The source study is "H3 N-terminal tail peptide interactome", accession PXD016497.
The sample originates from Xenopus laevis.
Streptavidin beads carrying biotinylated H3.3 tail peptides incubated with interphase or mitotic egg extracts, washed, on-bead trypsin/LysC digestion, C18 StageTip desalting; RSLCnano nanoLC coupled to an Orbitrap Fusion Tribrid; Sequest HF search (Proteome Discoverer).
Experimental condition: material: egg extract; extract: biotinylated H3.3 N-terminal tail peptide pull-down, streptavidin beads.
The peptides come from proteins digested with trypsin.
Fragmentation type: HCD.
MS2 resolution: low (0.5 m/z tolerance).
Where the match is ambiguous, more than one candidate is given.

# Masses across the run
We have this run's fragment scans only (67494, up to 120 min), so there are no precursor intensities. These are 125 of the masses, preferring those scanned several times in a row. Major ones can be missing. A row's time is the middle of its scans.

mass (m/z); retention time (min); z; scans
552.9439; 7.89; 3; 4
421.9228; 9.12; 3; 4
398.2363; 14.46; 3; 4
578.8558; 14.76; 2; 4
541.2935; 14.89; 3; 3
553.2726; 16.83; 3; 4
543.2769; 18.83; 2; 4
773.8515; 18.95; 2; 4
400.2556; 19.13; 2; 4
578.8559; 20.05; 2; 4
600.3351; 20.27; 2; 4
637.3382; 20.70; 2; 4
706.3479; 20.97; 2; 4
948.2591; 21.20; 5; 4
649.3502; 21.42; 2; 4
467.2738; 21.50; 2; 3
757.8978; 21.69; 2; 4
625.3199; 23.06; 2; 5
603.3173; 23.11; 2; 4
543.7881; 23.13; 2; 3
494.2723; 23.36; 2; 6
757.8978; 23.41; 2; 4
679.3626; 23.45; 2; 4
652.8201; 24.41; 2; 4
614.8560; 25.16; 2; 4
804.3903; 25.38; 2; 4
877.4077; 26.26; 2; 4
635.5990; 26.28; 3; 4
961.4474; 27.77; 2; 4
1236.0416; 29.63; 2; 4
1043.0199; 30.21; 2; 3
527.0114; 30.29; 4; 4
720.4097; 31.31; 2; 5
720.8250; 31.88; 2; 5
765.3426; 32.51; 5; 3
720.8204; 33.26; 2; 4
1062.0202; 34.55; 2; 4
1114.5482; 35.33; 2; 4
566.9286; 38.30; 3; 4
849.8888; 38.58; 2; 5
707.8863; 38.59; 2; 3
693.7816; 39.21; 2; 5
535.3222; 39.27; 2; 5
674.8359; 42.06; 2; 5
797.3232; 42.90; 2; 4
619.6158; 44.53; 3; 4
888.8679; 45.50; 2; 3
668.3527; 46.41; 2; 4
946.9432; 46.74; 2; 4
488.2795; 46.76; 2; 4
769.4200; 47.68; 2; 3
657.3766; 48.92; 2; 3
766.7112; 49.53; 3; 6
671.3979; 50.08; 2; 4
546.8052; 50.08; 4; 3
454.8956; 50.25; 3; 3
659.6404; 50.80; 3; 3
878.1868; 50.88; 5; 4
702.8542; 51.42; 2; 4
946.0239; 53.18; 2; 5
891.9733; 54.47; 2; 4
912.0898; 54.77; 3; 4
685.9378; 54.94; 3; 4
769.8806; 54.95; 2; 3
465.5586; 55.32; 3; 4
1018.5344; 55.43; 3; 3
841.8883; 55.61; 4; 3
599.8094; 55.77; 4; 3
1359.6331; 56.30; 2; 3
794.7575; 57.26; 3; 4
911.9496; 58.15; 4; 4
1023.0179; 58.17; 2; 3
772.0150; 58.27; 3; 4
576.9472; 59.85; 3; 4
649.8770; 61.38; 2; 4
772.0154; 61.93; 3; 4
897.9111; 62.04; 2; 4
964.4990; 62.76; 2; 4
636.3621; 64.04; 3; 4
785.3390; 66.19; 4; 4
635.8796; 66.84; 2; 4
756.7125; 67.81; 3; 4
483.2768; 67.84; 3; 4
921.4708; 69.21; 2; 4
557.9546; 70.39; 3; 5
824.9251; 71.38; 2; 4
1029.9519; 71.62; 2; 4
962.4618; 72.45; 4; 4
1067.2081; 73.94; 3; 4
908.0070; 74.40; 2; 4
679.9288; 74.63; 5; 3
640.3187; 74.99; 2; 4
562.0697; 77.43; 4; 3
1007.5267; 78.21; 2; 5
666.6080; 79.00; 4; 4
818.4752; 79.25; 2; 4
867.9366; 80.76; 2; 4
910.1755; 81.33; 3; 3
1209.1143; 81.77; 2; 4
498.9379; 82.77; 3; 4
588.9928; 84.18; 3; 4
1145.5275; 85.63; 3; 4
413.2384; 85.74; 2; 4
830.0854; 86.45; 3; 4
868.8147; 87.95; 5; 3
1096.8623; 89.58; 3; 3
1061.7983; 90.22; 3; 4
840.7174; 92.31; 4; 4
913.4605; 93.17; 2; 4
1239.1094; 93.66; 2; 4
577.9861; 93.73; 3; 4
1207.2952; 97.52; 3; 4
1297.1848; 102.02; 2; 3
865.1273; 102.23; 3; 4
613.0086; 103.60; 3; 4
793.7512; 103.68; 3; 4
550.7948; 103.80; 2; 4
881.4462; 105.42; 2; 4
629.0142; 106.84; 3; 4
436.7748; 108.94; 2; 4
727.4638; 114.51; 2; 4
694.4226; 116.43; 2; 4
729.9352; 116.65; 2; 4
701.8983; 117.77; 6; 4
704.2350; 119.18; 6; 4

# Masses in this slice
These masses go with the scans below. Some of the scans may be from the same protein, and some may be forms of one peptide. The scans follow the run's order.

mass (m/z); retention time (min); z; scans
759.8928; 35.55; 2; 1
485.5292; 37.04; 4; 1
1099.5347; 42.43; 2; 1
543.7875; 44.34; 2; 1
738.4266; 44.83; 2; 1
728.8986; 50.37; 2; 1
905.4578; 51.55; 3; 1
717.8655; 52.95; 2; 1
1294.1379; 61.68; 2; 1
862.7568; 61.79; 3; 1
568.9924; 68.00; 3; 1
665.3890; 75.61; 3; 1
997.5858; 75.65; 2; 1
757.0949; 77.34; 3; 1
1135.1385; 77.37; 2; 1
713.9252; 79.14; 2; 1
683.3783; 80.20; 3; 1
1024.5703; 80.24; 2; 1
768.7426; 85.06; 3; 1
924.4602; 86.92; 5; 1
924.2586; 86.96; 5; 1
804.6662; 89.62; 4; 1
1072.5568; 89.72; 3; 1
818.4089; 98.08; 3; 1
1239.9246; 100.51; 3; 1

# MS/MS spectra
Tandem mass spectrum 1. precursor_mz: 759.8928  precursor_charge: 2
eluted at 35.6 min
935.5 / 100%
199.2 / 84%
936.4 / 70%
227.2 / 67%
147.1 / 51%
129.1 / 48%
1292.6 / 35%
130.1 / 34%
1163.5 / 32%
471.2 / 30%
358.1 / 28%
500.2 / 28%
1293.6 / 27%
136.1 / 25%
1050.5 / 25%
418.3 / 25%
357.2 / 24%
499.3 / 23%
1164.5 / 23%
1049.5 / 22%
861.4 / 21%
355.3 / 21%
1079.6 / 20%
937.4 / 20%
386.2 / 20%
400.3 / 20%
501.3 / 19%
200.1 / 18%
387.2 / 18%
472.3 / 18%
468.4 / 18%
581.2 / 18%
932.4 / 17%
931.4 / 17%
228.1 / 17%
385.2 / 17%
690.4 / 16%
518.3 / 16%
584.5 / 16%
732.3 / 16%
Ranking:
1. ILENNPEQYTAVK (0.99)
Protein: RNA helicase (XELAEV_18012344mg, A0A974DNL4)
Fragment ions: 129.1 [y1-H2O], 136.1 [immonium Y], 147.1 [y1], 199.2 [a2], 227.2 [b2], 355.3 [y6²⁺], 400.3 [y4-H2O], 418.3 [y4], 468.4 [y8²⁺], 581.2 [y5], 584.5 [b5], 935.5 [y8], 936.4 [y8 13C], 1049.5 [y9], 1163.5 [y10], 1164.5 [y10 13C], 1292.6 [y11], 1293.6 [y11 13C]

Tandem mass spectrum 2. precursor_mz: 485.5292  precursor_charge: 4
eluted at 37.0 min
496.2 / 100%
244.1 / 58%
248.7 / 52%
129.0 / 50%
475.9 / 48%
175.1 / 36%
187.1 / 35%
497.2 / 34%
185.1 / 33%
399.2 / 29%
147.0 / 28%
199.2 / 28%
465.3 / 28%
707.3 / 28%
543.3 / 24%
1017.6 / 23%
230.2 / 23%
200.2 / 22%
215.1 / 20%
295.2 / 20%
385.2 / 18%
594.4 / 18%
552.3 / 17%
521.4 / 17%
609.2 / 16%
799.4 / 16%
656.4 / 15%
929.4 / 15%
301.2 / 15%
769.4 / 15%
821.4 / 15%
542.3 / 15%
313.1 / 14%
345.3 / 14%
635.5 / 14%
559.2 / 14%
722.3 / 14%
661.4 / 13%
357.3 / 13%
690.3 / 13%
Ranking:
1. LTQAIQEHPVVLLPSHR selected as M+1 (0.99)
Protein: Dihydroxyacetone phosphate acyltransferase (gnpat.S, A0A8J0VC43)
Fragment ions: 175.1 [y1], 187.1 [a2], 215.1 [b2], 248.7 [y4²⁺], 295.2 [y2-NH3], 399.2 [y3], 496.2 [y4], 497.2 [y4 13C], 559.2 [b10²⁺], 656.4 [b12-H2O²⁺], 722.3 [y6], 821.4 [y7], 1017.6 [y9]

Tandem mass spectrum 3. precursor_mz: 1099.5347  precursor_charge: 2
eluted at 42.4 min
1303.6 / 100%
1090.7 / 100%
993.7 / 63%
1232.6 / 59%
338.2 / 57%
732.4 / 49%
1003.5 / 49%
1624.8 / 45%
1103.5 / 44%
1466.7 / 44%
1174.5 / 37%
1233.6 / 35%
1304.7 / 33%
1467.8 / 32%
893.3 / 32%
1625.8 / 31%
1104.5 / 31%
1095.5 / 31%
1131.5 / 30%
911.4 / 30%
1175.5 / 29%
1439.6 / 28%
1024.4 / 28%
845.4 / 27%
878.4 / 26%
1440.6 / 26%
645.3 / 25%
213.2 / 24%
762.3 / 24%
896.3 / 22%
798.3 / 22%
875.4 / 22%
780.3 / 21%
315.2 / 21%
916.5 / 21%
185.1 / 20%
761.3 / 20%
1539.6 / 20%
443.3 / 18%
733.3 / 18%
Ranking:
1. QSSDLKYAMKC[Dioxidation]YTPVIYR (0.35)
Protein: a variant or close relative of Dihydroxyacetone phosphate acyltransferase (gnpat.S, A0A8J0VC43), if the peptide is right
Fragment ions: 338.2 [y2], 761.3 [y12-H2O²⁺], 875.4 [b8-H2O], 893.3 [b8], 911.4 [y7], 1024.4 [b9], 1090.7 [prec-H2O²⁺], 1174.5 [y9], 1175.5 [y9 13C], 1539.6 [y12]

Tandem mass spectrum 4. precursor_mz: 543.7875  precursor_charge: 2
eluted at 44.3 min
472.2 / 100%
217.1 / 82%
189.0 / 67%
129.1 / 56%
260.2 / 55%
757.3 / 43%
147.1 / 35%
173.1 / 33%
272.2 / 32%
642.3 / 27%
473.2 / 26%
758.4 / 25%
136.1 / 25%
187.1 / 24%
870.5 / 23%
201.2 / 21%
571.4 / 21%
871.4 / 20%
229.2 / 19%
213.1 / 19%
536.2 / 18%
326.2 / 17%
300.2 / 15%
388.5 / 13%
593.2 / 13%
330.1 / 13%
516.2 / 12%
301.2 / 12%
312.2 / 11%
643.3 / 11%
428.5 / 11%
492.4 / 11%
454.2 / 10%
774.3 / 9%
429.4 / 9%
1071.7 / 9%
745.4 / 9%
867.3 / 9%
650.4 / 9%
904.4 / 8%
Ranking:
1. SELDAVPDIK (0.99)
Protein: RNA helicase (XELAEV_18012344mg, A0A974DNL4)
Fragment ions: 129.1 [y1-H2O], 147.1 [y1], 189.0 [a2], 217.1 [b2], 260.2 [y2], 312.2 [b3-H2O], 330.1 [b3], 454.2 [y4-H2O], 472.2 [y4], 473.2 [y4 13C], 516.2 [b5], 571.4 [y5], 642.3 [y6], 643.3 [y6 13C], 757.3 [y7], 758.4 [y7 13C], 870.5 [y8]

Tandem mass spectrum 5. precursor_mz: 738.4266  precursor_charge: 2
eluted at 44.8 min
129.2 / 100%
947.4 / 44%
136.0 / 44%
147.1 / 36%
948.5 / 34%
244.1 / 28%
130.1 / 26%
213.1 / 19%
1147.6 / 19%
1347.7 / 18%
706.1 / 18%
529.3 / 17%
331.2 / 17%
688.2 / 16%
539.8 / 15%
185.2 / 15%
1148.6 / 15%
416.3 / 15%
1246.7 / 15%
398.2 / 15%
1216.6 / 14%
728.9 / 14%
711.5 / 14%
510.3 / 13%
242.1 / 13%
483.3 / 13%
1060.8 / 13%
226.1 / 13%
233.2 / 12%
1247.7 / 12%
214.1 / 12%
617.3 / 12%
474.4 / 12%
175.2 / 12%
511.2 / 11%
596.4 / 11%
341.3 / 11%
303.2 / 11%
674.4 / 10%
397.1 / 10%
Ranking:
1. KTVSLPDQYIAIK (0.99)
Protein: RNA helicase (XELAEV_18012344mg, A0A974DNL4)
Fragment ions: 129.2 [y1-H2O], 136.0 [immonium Y], 147.1 [y1], 213.1 [b2-NH3], 242.1 [y2-H2O], 331.2 [y3], 398.2 [b4-H2O], 416.3 [b4], 474.4 [y8²⁺], 529.3 [b5], 674.4 [y12²⁺], 947.4 [y8], 948.5 [y8 13C], 1147.6 [y10], 1148.6 [y10 13C], 1216.6 [b11], 1246.7 [y11], 1247.7 [y11 13C], 1347.7 [y12]

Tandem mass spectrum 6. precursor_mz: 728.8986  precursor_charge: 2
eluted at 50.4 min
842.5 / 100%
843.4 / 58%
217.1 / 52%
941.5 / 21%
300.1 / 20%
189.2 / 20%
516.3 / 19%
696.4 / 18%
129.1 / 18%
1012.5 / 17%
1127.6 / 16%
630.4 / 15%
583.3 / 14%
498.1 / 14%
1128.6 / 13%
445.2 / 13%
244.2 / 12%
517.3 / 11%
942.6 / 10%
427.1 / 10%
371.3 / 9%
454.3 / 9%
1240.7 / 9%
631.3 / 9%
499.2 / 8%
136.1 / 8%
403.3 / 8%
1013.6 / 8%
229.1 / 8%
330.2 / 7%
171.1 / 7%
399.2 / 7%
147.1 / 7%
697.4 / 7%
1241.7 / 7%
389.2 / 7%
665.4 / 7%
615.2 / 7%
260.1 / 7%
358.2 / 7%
Relative to scan 4, the neutral mass is about 370.22 Da heavier. Recurring here: that scan's b2, b3, b5, y1 and y2. Moved by the same mass: scan 4's y4 to 842.5 (y7 here), y5 to 941.5 (y8 here), y6 to 1012.5 (y9 here), y7 to 1127.6 (y10 here), y8 to 1240.7 (y11 here).
Ranking:
1. SELDAVPDIKELK (0.99)
Protein: RNA helicase (XELAEV_18012344mg, A0A974DNL4)
Fragment ions: 129.1 [y1-H2O], 147.1 [y1], 189.2 [a2], 217.1 [b2], 260.1 [y2], 330.2 [b3], 371.3 [y3-H2O], 389.2 [y3], 427.1 [b4-H2O], 445.2 [b4], 498.1 [b5-H2O], 516.3 [b5], 517.3 [y4], 615.2 [b6], 630.4 [y5], 842.5 [y7], 843.4 [y7 13C], 941.5 [y8], 942.6 [y8 13C], 1012.5 [y9], 1013.6 [y9 13C], 1127.6 [y10], 1128.6 [y10 13C], 1240.7 [y11], 1241.7 [y11 13C]

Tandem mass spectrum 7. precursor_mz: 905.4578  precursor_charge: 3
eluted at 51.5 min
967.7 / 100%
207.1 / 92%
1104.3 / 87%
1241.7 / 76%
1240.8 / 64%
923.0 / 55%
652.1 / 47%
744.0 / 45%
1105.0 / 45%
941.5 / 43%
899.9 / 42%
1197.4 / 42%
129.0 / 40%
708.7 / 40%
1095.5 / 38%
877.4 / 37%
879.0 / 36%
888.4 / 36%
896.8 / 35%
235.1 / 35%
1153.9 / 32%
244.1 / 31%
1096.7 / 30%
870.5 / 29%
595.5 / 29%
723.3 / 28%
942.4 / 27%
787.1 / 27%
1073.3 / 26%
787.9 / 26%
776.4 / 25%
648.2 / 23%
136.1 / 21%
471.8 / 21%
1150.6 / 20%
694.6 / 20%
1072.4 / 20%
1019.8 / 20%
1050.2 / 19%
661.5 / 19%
Ranking:
1. SFSSVGTDHRDLLASSLAFGNYNKK (0.99)
Protein: RNA helicase (XELAEV_18012344mg, A0A974DNL4)
Fragment ions: 129.0 [y1-H2O], 136.1 [immonium Y], 207.1 [a2], 235.1 [b2], 595.5 [b11²⁺], 648.2 [b7-H2O or y5-H2O], 652.1 [b12²⁺], 708.7 [b13²⁺], 723.3 [y6], 744.0 [b14²⁺], 776.4 [b22³⁺], 787.1 [b15²⁺], 870.5 [y7], 923.0 [b18²⁺], 941.5 [y8], 942.4 [y8 13C], 967.7 [y17²⁺], 1073.3 [b21-H2O²⁺], 1104.3 [y20²⁺], 1153.9 [y21²⁺], 1197.4 [y22²⁺], 1240.8 [y23²⁺]

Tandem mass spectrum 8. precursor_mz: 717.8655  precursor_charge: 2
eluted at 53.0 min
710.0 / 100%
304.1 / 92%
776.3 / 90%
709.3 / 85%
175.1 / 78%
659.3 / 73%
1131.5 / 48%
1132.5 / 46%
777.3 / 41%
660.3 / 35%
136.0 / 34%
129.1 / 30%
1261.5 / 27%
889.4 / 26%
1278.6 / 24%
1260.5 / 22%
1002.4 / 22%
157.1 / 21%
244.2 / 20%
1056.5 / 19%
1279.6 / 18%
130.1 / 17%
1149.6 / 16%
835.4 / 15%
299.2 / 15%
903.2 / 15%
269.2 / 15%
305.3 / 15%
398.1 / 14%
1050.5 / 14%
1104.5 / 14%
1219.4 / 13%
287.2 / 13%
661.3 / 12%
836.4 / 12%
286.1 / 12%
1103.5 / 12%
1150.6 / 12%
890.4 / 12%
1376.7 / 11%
Ranking:
1. REVFEDILEER (0.99)
Protein: Dihydroxyacetone phosphate acyltransferase (gnpat.S, A0A8J0VC43)
Fragment ions: 129.1 [a1], 157.1 [y1-H2O], 175.1 [y1], 269.2 [b2-NH3], 286.1 [b2], 304.1 [y2], 659.3 [y5], 660.3 [y5 13C], 661.3 [b5], 709.3 [prec-H2O²⁺], 776.3 [b6], 777.3 [b6 13C], 889.4 [b7], 890.4 [b7 13C], 1002.4 [b8], 1050.5 [y8], 1103.5 [a9], 1131.5 [b9], 1149.6 [y9], 1150.6 [y9 13C], 1260.5 [b10], 1261.5 [y10-NH3], 1278.6 [y10], 1279.6 [y10 13C]

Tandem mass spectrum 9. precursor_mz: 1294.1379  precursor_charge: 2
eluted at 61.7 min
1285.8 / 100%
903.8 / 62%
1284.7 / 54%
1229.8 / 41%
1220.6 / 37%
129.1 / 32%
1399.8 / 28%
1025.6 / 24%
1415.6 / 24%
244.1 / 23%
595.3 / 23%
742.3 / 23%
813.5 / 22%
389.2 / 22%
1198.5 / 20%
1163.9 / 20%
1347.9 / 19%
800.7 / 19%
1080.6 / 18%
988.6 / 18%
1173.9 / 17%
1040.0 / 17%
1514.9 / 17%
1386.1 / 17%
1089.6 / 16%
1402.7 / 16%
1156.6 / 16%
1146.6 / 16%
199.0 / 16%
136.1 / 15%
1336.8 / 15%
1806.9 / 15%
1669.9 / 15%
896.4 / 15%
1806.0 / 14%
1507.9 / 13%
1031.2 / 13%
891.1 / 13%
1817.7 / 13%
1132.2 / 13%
Ranking:
1. SFSSVGTDHRDLLASSLAFGNYNK selected as M+1 (0.90)
Protein: RNA helicase (XELAEV_18012344mg, A0A974DNL4)
Fragment ions: 129.1 [y1-H2O], 136.1 [immonium Y], 244.1 [y2-NH3], 595.3 [y5], 742.3 [y6], 813.5 [y7], 903.8 [y16²⁺], 1031.2 [y19-H2O²⁺], 1040.0 [y19²⁺], 1080.6 [y20-H2O²⁺], 1089.6 [y20²⁺], 1163.9 [b22²⁺], 1220.6 [b23²⁺], 1806.0 [y16], 1806.9 [y16 13C]

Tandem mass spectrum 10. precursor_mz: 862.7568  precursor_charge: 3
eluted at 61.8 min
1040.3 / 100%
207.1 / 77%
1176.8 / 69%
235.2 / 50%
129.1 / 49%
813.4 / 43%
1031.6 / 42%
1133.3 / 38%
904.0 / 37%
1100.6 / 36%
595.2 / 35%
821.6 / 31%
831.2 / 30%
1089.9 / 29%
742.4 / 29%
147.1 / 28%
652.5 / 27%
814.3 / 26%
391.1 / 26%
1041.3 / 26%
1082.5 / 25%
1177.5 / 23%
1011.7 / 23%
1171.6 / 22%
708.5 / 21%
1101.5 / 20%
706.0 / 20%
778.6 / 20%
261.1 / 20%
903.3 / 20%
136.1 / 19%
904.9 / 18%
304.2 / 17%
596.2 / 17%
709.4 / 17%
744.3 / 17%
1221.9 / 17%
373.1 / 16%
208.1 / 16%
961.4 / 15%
Relative to scan 7, this peptide measures about 128.10 Da lighter. Recurring here: scan 7's b2, b13²⁺ and b14²⁺. Shifted by that mass, divided by the ion's charge: scan 7's y6 to 595.2 (y5 here), y7 to 742.4 (y6 here), y8 to 813.4 (y7 here), y20²⁺ to 1040.3 (y19²⁺ here), y21²⁺ to 1089.9 (y20²⁺ here).
Ranking:
1. SFSSVGTDHRDLLASSLAFGNYNK (0.99)
Protein: RNA helicase (XELAEV_18012344mg, A0A974DNL4)
Fragment ions: 129.1 [y1-H2O], 136.1 [immonium Y], 147.1 [y1], 207.1 [a2], 235.2 [b2], 261.1 [y2], 304.2 [b3-H2O], 391.1 [b4-H2O], 595.2 [y5], 596.2 [y5 13C], 708.5 [b13²⁺], 742.4 [y6], 744.3 [b14²⁺], 778.6 [b15-H2O²⁺], 813.4 [y7], 814.3 [y7 13C], 831.2 [b16²⁺], 961.4 [y17²⁺], 1011.7 [y18²⁺], 1040.3 [y19²⁺], 1082.5 [b21²⁺ or y10-H2O], 1089.9 [y20²⁺], 1100.6 [y10], 1101.5 [y10 13C], 1133.3 [y21²⁺], 1171.6 [y11], 1176.8 [y22²⁺]

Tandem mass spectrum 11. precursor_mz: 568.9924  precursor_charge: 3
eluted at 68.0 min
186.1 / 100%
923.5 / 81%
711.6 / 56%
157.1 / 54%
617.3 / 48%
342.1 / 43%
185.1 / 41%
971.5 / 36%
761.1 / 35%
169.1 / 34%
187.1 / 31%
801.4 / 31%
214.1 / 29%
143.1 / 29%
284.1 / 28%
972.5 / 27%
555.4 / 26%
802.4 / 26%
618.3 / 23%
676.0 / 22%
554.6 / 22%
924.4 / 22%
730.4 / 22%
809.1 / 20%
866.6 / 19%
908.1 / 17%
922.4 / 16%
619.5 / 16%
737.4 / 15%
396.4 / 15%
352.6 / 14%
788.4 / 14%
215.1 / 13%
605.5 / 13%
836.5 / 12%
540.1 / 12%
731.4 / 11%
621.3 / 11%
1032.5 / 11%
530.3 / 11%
Ranking:
1. SPVAIEHGLAISLLER (0.99)
Protein: RNA helicase (XELAEV_18012344mg, A0A974DNL4)
Fragment ions: 157.1 [a2 or y1-H2O], 185.1 [b2], 284.1 [b3], 396.4 [b8²⁺], 530.3 [y4], 540.1 [y15³⁺], 554.6 [y10²⁺], 617.3 [y5], 618.3 [y5 13C], 676.0 [y12²⁺], 711.6 [y13²⁺], 730.4 [y6], 731.4 [y6 13C], 761.1 [y14²⁺], 801.4 [y7], 971.5 [y9], 972.5 [y9 13C]

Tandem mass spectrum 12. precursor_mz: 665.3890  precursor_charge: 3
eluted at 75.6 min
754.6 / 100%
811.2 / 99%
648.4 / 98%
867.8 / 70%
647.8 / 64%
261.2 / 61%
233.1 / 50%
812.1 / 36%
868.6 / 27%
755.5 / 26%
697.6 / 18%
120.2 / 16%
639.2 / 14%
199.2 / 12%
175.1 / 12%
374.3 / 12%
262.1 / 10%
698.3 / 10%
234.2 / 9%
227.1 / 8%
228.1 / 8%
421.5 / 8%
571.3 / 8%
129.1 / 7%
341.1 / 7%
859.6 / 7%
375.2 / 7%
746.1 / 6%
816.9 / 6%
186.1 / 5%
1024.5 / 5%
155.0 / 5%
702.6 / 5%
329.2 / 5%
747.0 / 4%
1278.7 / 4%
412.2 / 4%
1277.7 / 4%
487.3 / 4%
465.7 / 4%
Ranking:
1. FLILNVPGVAENRPSVLR (0.99)
Protein: RNA helicase (XELAEV_18012344mg, A0A974DNL4)
Fragment ions: 120.2 [immonium F], 175.1 [y1], 233.1 [a2], 261.2 [b2], 374.3 [b3], 421.5 [y7²⁺], 465.7 [y13³⁺], 487.3 [b4], 571.3 [y5], 639.2 [y12-H2O²⁺ or y12-NH3²⁺], 647.8 [y12²⁺], 697.6 [y13²⁺], 754.6 [y14²⁺], 811.2 [y15²⁺], 867.8 [y16²⁺], 1277.7 [y12-NH3]

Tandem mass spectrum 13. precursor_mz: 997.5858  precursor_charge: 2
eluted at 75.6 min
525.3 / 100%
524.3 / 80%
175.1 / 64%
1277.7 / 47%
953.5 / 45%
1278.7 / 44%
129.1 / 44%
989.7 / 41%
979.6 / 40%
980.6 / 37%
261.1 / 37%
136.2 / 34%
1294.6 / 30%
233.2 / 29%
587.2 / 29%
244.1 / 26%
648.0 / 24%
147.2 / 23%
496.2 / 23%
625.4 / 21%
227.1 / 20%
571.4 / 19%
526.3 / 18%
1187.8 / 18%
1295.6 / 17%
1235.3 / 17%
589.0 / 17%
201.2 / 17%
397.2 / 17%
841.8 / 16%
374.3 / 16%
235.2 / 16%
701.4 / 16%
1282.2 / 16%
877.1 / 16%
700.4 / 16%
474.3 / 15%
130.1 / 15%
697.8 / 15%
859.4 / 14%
The same neutral mass as scan 12, at another charge and at about the same time. Recurring here: that scan's b2, b3, y1, y5 and y12²⁺.
Ranking:
1. FLILNVPGVAENRPSVLR (0.99)
Protein: RNA helicase (XELAEV_18012344mg, A0A974DNL4)
Fragment ions: 175.1 [y1], 233.2 [a2], 261.1 [b2], 374.3 [b3], 474.3 [y4], 571.4 [y5], 648.0 [y12²⁺], 700.4 [b6], 953.5 [b9], 1277.7 [y12-NH3], 1278.7 [y12-NH3 13C], 1294.6 [y12], 1295.6 [y12 13C]

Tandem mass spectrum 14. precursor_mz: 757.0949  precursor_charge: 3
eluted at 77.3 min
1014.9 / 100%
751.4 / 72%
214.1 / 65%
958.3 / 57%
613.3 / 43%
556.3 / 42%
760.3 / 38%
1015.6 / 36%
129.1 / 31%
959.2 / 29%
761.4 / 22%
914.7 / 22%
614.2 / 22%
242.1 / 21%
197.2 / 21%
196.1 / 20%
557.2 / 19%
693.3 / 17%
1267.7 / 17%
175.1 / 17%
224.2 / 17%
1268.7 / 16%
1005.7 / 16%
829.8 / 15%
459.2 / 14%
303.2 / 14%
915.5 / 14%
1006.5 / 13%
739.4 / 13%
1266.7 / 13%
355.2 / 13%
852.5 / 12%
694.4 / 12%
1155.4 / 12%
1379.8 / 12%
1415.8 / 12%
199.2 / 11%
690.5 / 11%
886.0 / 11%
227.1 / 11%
Ranking:
1. QILSGISRPAPYLIFGPPGTGK (0.90)
Protein: RNA helicase (XELAEV_18012344mg, A0A974DNL4)
Fragment ions: 129.1 [y1-H2O], 214.1 [a2], 224.2 [b2-H2O], 242.1 [b2], 355.2 [b3], 459.2 [y5], 556.3 [y6], 557.2 [y6 13C], 613.3 [y7], 614.2 [y7 13C], 751.4 [prec-H2O³⁺], 760.3 [y8], 761.4 [y8 13C], 829.8 [y16²⁺], 886.0 [y17²⁺], 914.7 [y18²⁺], 958.3 [y19²⁺], 1005.7 [y20-H2O²⁺ or b10-H2O], 1014.9 [y20²⁺], 1266.7 [b12-NH3], 1379.8 [b13-NH3]

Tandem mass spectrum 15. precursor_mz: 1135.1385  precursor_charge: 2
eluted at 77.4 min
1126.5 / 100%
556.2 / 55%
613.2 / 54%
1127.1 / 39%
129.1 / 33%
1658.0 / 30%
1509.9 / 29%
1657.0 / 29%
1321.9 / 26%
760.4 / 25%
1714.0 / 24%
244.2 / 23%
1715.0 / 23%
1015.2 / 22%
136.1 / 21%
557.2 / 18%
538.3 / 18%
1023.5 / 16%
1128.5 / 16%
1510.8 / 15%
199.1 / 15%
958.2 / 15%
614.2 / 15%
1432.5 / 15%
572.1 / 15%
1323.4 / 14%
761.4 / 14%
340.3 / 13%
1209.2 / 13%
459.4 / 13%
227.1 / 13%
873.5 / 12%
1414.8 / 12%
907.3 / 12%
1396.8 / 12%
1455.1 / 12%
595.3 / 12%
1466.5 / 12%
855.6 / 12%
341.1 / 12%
The same neutral mass as scan 14, in a different charge state and at about the same time. The peaks in common include scan 14's y5, y6, y7, y8 and y19²⁺.
Ranking:
1. QILSGISRPAPYLIFGPPGTGK (0.90)
Protein: RNA helicase (XELAEV_18012344mg, A0A974DNL4)
Fragment ions: 129.1 [y1-H2O], 136.1 [immonium Y], 459.4 [y5], 538.3 [y6-H2O], 556.2 [y6], 557.2 [y6 13C], 595.3 [b6-NH3 or y7-H2O], 613.2 [y7], 614.2 [y7 13C], 760.4 [y8], 761.4 [y8 13C], 855.6 [b8], 873.5 [y9], 958.2 [y19²⁺], 1023.5 [b10], 1126.5 [prec-H2O²⁺], 1127.1 [prec-NH3²⁺], 1396.8 [b13], 1414.8 [y14], 1509.9 [b14], 1510.8 [b14 13C], 1657.0 [b15], 1714.0 [b16], 1715.0 [b16 13C]

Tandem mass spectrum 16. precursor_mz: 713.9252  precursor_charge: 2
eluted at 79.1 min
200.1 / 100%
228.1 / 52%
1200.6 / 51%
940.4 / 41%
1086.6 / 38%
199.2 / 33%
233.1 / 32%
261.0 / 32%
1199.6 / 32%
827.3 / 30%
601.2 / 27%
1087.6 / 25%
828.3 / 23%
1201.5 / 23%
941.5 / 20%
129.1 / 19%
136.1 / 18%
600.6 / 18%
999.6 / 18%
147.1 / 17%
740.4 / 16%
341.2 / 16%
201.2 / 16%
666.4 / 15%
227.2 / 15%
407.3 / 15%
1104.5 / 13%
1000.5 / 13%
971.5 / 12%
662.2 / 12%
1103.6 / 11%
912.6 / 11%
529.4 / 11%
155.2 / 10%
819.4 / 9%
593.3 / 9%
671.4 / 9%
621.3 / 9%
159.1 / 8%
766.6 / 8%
Ranking:
1. NILSSFVHLGVLK (0.99)
Protein: Dihydroxyacetone phosphate acyltransferase (gnpat.S, A0A8J0VC43)
Fragment ions: 129.1 [y1-H2O], 147.1 [y1], 200.1 [a2], 228.1 [b2], 341.2 [b3], 529.4 [y5], 600.6 [y11²⁺], 662.2 [b6], 666.4 [y6], 912.6 [y8], 999.6 [y9], 1000.5 [y9 13C], 1086.6 [y10], 1087.6 [y10 13C], 1199.6 [y11]

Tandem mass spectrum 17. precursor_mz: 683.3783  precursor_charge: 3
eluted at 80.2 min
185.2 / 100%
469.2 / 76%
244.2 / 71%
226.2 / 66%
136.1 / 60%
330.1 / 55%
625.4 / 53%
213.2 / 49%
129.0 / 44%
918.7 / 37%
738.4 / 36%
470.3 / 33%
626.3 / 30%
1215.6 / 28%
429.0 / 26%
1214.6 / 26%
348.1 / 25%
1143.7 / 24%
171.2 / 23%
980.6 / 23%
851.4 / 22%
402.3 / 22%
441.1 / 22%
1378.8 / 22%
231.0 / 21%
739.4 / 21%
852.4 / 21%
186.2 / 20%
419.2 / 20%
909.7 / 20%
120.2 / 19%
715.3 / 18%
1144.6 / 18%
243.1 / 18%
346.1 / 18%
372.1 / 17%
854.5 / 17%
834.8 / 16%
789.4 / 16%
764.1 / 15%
Ranking:
1. VLEESLYAYELLGVPKPK (0.90)
Protein: Dihydroxyacetone phosphate acyltransferase (gnpat.S, A0A8J0VC43)
Fragment ions: 129.0 [y1-H2O], 136.1 [immonium Y], 185.2 [a2], 213.2 [b2], 226.2 [y2-H2O], 244.2 [y2], 372.1 [y3], 469.2 [y4], 470.3 [y4 13C], 625.4 [y6], 738.4 [y7], 739.4 [y7 13C], 789.4 [y14²⁺], 851.4 [y8], 909.7 [y16-H2O²⁺], 918.7 [y16²⁺], 980.6 [y9], 1143.7 [y10], 1144.6 [y10 13C], 1214.6 [y11]

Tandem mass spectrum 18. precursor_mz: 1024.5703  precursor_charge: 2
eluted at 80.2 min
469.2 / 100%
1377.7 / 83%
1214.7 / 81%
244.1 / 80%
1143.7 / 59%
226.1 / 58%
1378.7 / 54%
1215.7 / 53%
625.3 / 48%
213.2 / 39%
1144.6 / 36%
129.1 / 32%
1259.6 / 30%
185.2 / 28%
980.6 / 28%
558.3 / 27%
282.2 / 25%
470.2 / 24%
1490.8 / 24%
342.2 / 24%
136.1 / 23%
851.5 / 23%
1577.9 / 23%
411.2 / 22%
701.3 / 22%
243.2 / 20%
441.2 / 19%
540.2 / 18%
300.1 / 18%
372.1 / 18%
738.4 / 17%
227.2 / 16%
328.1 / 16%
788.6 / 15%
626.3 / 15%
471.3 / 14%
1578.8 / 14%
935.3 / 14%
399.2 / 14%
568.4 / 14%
Same neutral mass as scan 17, in a different charge state and at about the same time. Recurring here: scan 17's y3, y4, y6, y7, y8, y9, y10 and y11.
Ranking:
1. VLEESLYAYELLGVPKPK (0.99)
Protein: Dihydroxyacetone phosphate acyltransferase (gnpat.S, A0A8J0VC43)
Fragment ions: 129.1 [y1-H2O], 136.1 [immonium Y], 185.2 [a2], 213.2 [b2], 226.1 [y2-H2O], 244.1 [y2], 342.2 [b3], 372.1 [y3], 469.2 [y4], 470.2 [y4 13C], 471.3 [b4], 540.2 [b5-H2O], 558.3 [b5], 568.4 [y5], 625.3 [y6], 626.3 [y6 13C], 738.4 [y7], 851.5 [y8], 980.6 [y9], 1143.7 [y10], 1144.6 [y10 13C], 1214.7 [y11], 1215.7 [y11 13C], 1377.7 [y12], 1378.7 [y12 13C], 1490.8 [y13], 1577.9 [y14], 1578.8 [y14 13C]

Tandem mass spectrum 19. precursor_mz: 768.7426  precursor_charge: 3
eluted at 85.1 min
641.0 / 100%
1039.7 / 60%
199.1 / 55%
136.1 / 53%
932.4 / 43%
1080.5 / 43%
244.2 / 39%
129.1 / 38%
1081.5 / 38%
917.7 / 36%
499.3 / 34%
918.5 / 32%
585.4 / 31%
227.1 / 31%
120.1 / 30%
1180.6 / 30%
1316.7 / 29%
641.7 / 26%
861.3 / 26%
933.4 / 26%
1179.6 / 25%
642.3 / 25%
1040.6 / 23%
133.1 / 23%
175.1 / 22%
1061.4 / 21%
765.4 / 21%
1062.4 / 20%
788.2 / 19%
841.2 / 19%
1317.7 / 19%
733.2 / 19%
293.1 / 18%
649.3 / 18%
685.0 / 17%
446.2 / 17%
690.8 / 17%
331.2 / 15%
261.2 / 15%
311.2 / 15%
Ranking:
1. ILNENFGSIHVYFGQPLSLR (0.99)
Protein: Dihydroxyacetone phosphate acyltransferase (gnpat.S, A0A8J0VC43)
Fragment ions: 120.1 [immonium F], 136.1 [immonium Y], 175.1 [y1], 199.1 [a2], 227.1 [b2], 293.1 [y5²⁺ or b5²⁺], 585.4 [y5], 861.3 [y15²⁺], 917.7 [y8 or y16²⁺], 1039.7 [y18²⁺], 1080.5 [y9], 1179.6 [y10], 1316.7 [y11], 1317.7 [y11 13C]

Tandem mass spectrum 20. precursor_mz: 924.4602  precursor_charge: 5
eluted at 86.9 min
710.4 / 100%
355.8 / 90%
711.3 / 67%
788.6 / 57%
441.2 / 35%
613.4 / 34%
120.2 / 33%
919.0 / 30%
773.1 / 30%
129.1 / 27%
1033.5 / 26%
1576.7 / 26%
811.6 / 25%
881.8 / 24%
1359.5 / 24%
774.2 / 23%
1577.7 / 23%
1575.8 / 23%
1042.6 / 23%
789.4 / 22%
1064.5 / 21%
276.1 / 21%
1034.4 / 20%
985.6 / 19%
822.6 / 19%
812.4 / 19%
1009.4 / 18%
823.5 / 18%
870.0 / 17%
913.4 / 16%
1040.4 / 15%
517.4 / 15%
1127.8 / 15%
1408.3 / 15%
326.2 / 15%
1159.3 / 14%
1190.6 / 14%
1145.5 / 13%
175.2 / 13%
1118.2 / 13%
Ranking:
1. FQKPIERIEDDGFPPESSLNYELEREVPLDDFTPPNNLR selected as M+2 (0.60)
Protein: RNA helicase (XELAEV_18012344mg, A0A974DNL4), if the peptide is right
Fragment ions: 120.2 [immonium F], 175.2 [y1], 276.1 [b2], 355.8 [y6²⁺], 613.4 [y5], 710.4 [y6], 773.1 [y19³⁺], 788.6 [b13²⁺], 811.6 [y7], 1159.3 [y19²⁺ or y30³⁺], 1359.5 [y23²⁺], 1575.8 [b13], 1576.7 [b13 13C]

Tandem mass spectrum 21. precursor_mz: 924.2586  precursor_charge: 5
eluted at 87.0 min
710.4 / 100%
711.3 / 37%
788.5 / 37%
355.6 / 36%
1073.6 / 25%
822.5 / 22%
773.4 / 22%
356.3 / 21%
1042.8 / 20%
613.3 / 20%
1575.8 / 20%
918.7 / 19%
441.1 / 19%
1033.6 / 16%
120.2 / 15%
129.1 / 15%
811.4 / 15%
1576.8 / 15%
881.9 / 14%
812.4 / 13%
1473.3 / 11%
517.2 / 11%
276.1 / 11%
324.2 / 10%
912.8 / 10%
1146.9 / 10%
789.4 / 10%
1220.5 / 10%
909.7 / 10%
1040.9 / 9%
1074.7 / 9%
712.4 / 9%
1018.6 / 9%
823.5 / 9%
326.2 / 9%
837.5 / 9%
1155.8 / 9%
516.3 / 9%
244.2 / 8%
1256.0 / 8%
Ranking:
1. FQKPIERIEDDGFPPESSLNYELEREVPLDDFTPPNNLR selected as M+1 (0.85)
Protein: RNA helicase (XELAEV_18012344mg, A0A974DNL4)
Fragment ions: 276.1 [b2], 355.6 [y6²⁺], 516.3 [y4], 613.3 [y5], 710.4 [y6], 711.3 [y6 13C], 773.4 [y19³⁺], 788.5 [b13²⁺], 811.4 [y7], 1040.9 [b26³⁺], 1073.6 [y9], 1074.7 [y9 13C], 1220.5 [b31³⁺], 1575.8 [b13], 1576.8 [b13 13C]

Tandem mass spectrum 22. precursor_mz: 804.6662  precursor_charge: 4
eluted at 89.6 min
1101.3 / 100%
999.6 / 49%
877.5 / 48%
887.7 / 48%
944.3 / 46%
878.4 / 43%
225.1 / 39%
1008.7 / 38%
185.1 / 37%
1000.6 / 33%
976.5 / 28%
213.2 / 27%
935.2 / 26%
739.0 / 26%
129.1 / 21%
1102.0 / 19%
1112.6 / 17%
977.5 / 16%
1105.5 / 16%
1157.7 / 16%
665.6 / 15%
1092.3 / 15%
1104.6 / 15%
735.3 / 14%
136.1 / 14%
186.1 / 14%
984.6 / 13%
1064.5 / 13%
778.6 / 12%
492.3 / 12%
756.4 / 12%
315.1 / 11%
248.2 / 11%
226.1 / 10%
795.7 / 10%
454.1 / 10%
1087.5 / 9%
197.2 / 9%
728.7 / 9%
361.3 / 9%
Ranking:
1. SHPSILKIPNELFYDNELQVAANEMITK selected as M+1 (0.45)
2. SHPSILKIPNELFYDNELQ[Deamidated]VAANEMITK (0.20)
3. SHPSILKIPNELFYDN[Deamidated]ELQVAANEMITK (0.05)
4. SHPSILKIPN[Deamidated]ELFYDNELQVAANEMITK (0.05)
Protein: RNA helicase (XELAEV_18012344mg, A0A974DNL4), if the peptide is right
Fragment ions under the best match: 129.1 [y1-H2O], 136.1 [immonium Y], 197.2 [a2], 225.1 [b2], 248.2 [y2], 361.3 [y3], 492.3 [y4], 665.6 [b12²⁺], 735.3 [y6], 739.0 [b13²⁺], 877.5 [y8], 935.2 [b16²⁺], 976.5 [y9], 977.5 [y9 13C], 999.6 [b17²⁺], 1064.5 [y18²⁺], 1087.5 [y10-NH3 or b10], 1104.6 [y10], 1112.6 [y19-H2O²⁺]

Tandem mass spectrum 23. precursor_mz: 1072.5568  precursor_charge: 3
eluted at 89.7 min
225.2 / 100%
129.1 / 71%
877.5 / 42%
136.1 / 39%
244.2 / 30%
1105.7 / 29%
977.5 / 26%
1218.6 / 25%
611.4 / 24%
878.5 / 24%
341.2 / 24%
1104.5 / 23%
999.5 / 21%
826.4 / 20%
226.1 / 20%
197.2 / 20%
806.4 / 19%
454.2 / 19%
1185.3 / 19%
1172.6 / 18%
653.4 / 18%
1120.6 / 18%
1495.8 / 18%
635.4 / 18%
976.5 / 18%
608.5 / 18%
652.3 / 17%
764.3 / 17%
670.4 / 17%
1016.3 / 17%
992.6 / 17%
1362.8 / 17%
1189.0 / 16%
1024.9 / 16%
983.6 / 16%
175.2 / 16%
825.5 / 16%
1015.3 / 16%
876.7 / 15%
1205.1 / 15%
Ranking:
1. SHPSILKIPNELFYDNELQVAANEMITK selected as M+1 (0.90)
Protein: RNA helicase (XELAEV_18012344mg, A0A974DNL4)
Fragment ions: 129.1 [y1-H2O], 136.1 [immonium Y], 197.2 [a2], 225.2 [b2], 635.4 [b6], 806.4 [y7], 876.7 [b8], 877.5 [y8], 878.5 [y8 13C], 976.5 [y9], 999.5 [b17²⁺], 1104.5 [y10], 1120.6 [b19²⁺], 1205.1 [b21²⁺], 1495.8 [y26²⁺]

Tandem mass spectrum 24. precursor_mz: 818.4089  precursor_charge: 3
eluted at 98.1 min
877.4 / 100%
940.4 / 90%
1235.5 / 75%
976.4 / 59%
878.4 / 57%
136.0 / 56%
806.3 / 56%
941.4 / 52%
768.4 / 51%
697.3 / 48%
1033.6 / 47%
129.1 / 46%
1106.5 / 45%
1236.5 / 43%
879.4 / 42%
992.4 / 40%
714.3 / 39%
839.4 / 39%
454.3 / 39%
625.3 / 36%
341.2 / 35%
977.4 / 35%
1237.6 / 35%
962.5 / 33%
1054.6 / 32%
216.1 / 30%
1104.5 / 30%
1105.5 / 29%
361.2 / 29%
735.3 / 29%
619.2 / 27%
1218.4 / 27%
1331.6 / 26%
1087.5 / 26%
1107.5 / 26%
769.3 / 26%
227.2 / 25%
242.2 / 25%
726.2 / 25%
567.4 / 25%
Ranking:
1. IPNELFYDNELQVAANEMITK selected as M+1 (0.98)
Protein: RNA helicase (XELAEV_18012344mg, A0A974DNL4)
Fragment ions: 129.1 [y1-H2O], 136.0 [immonium Y], 361.2 [y3], 454.3 [b4], 567.4 [b5], 697.3 [b6-NH3], 714.3 [b6], 735.3 [y6], 806.3 [y7], 877.4 [y8 or b7], 976.4 [y9], 977.4 [y9 13C], 992.4 [b8], 1087.5 [y10-NH3], 1104.5 [y10], 1106.5 [b9], 1107.5 [b9 13C], 1218.4 [b10-NH3], 1235.5 [b10], 1236.5 [b10 13C], 1331.6 [b11-NH3]

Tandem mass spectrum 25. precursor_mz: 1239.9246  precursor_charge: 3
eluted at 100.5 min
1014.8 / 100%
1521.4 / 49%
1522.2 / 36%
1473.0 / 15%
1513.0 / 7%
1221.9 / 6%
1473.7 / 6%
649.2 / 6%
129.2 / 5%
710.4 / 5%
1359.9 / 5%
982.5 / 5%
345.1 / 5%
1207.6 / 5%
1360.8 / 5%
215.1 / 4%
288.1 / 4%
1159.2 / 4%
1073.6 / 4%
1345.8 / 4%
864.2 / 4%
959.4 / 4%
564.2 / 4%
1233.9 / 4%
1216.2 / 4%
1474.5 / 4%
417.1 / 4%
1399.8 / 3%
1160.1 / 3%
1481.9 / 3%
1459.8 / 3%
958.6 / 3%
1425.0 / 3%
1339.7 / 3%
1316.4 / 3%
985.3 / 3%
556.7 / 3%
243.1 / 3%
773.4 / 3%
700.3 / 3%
Ranking:
1. IEDDGFPPESSLNYELEREVPLDDFTPPNNLR (0.90)
Protein: RNA helicase (XELAEV_18012344mg, A0A974DNL4)
Fragment ions: 215.1 [a2], 243.1 [b2], 288.1 [y2], 710.4 [y6], 958.6 [y8], 1014.8 [y26³⁺], 1073.6 [y9], 1216.2 [y20²⁺], 1316.4 [y22²⁺], 1359.9 [y23²⁺], 1473.0 [y25²⁺], 1521.4 [y26²⁺]

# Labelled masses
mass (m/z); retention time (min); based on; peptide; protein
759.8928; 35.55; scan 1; ILENNPEQYTAVK; RNA helicase (A0A974DNL4)
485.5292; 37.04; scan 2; LTQAIQEHPVVLLPSHR selected as M+1; gnpat.S
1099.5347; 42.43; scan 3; QSSDLKYAMKC[Dioxidation]YTPVIYR (only a guess); a variant or close relative of gnpat.S, if the peptide is right
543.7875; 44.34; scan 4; SELDAVPDIK; RNA helicase (A0A974DNL4)
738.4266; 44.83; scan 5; KTVSLPDQYIAIK; RNA helicase (A0A974DNL4)
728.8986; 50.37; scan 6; SELDAVPDIKELK; RNA helicase (A0A974DNL4)
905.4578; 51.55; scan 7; SFSSVGTDHRDLLASSLAFGNYNKK; RNA helicase (A0A974DNL4)
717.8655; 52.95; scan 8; REVFEDILEER; gnpat.S
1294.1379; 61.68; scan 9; SFSSVGTDHRDLLASSLAFGNYNK selected as M+1; RNA helicase (A0A974DNL4)
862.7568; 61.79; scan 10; SFSSVGTDHRDLLASSLAFGNYNK; RNA helicase (A0A974DNL4)
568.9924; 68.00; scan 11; SPVAIEHGLAISLLER; RNA helicase (A0A974DNL4)
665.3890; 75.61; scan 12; FLILNVPGVAENRPSVLR; RNA helicase (A0A974DNL4)
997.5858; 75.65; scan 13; FLILNVPGVAENRPSVLR; RNA helicase (A0A974DNL4)
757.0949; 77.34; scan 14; QILSGISRPAPYLIFGPPGTGK; RNA helicase (A0A974DNL4)
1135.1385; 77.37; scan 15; QILSGISRPAPYLIFGPPGTGK; RNA helicase (A0A974DNL4)
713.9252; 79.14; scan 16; NILSSFVHLGVLK; gnpat.S
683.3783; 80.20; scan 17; VLEESLYAYELLGVPKPK; gnpat.S
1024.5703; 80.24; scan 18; VLEESLYAYELLGVPKPK; gnpat.S
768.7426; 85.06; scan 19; ILNENFGSIHVYFGQPLSLR; gnpat.S
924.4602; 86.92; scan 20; FQKPIERIEDDGFPPESSLNYELEREVPLDDFTPPNNLR selected as M+2 (uncertain); RNA helicase (A0A974DNL4), if the peptide is right
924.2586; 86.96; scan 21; FQKPIERIEDDGFPPESSLNYELEREVPLDDFTPPNNLR selected as M+1; RNA helicase (A0A974DNL4)
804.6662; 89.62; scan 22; SHPSILKIPNELFYDNELQVAANEMITK selected as M+1 (only a guess); RNA helicase (A0A974DNL4), if the peptide is right
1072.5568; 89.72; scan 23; SHPSILKIPNELFYDNELQVAANEMITK selected as M+1; RNA helicase (A0A974DNL4)
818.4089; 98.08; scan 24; IPNELFYDNELQVAANEMITK selected as M+1; RNA helicase (A0A974DNL4)
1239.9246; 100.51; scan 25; IEDDGFPPESSLNYELEREVPLDDFTPPNNLR; RNA helicase (A0A974DNL4)

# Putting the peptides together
- Scans 1, 4, 5, 6, 7, 9, 10, 11, 12, 13, 14, 15, 21, 23, 24 and 25: 13 peptides of RNA helicase (XELAEV_18012344mg, A0A974DNL4). These scans cover residues 108-120, 298-336, 352-376, 411-428, 530-564, 727-742, 771-798 and 883-895 of its 1027 residues. Scans 20 and 22 may belong here too.
- Scans 2, 8, 16, 17, 18 and 19: 5 peptides of Dihydroxyacetone phosphate acyltransferase (gnpat.S, A0A8J0VC43). These scans cover residues 19-29, 134-150, 274-291, 303-322 and 618-630 of its 668 residues. Scan 3 may belong here too.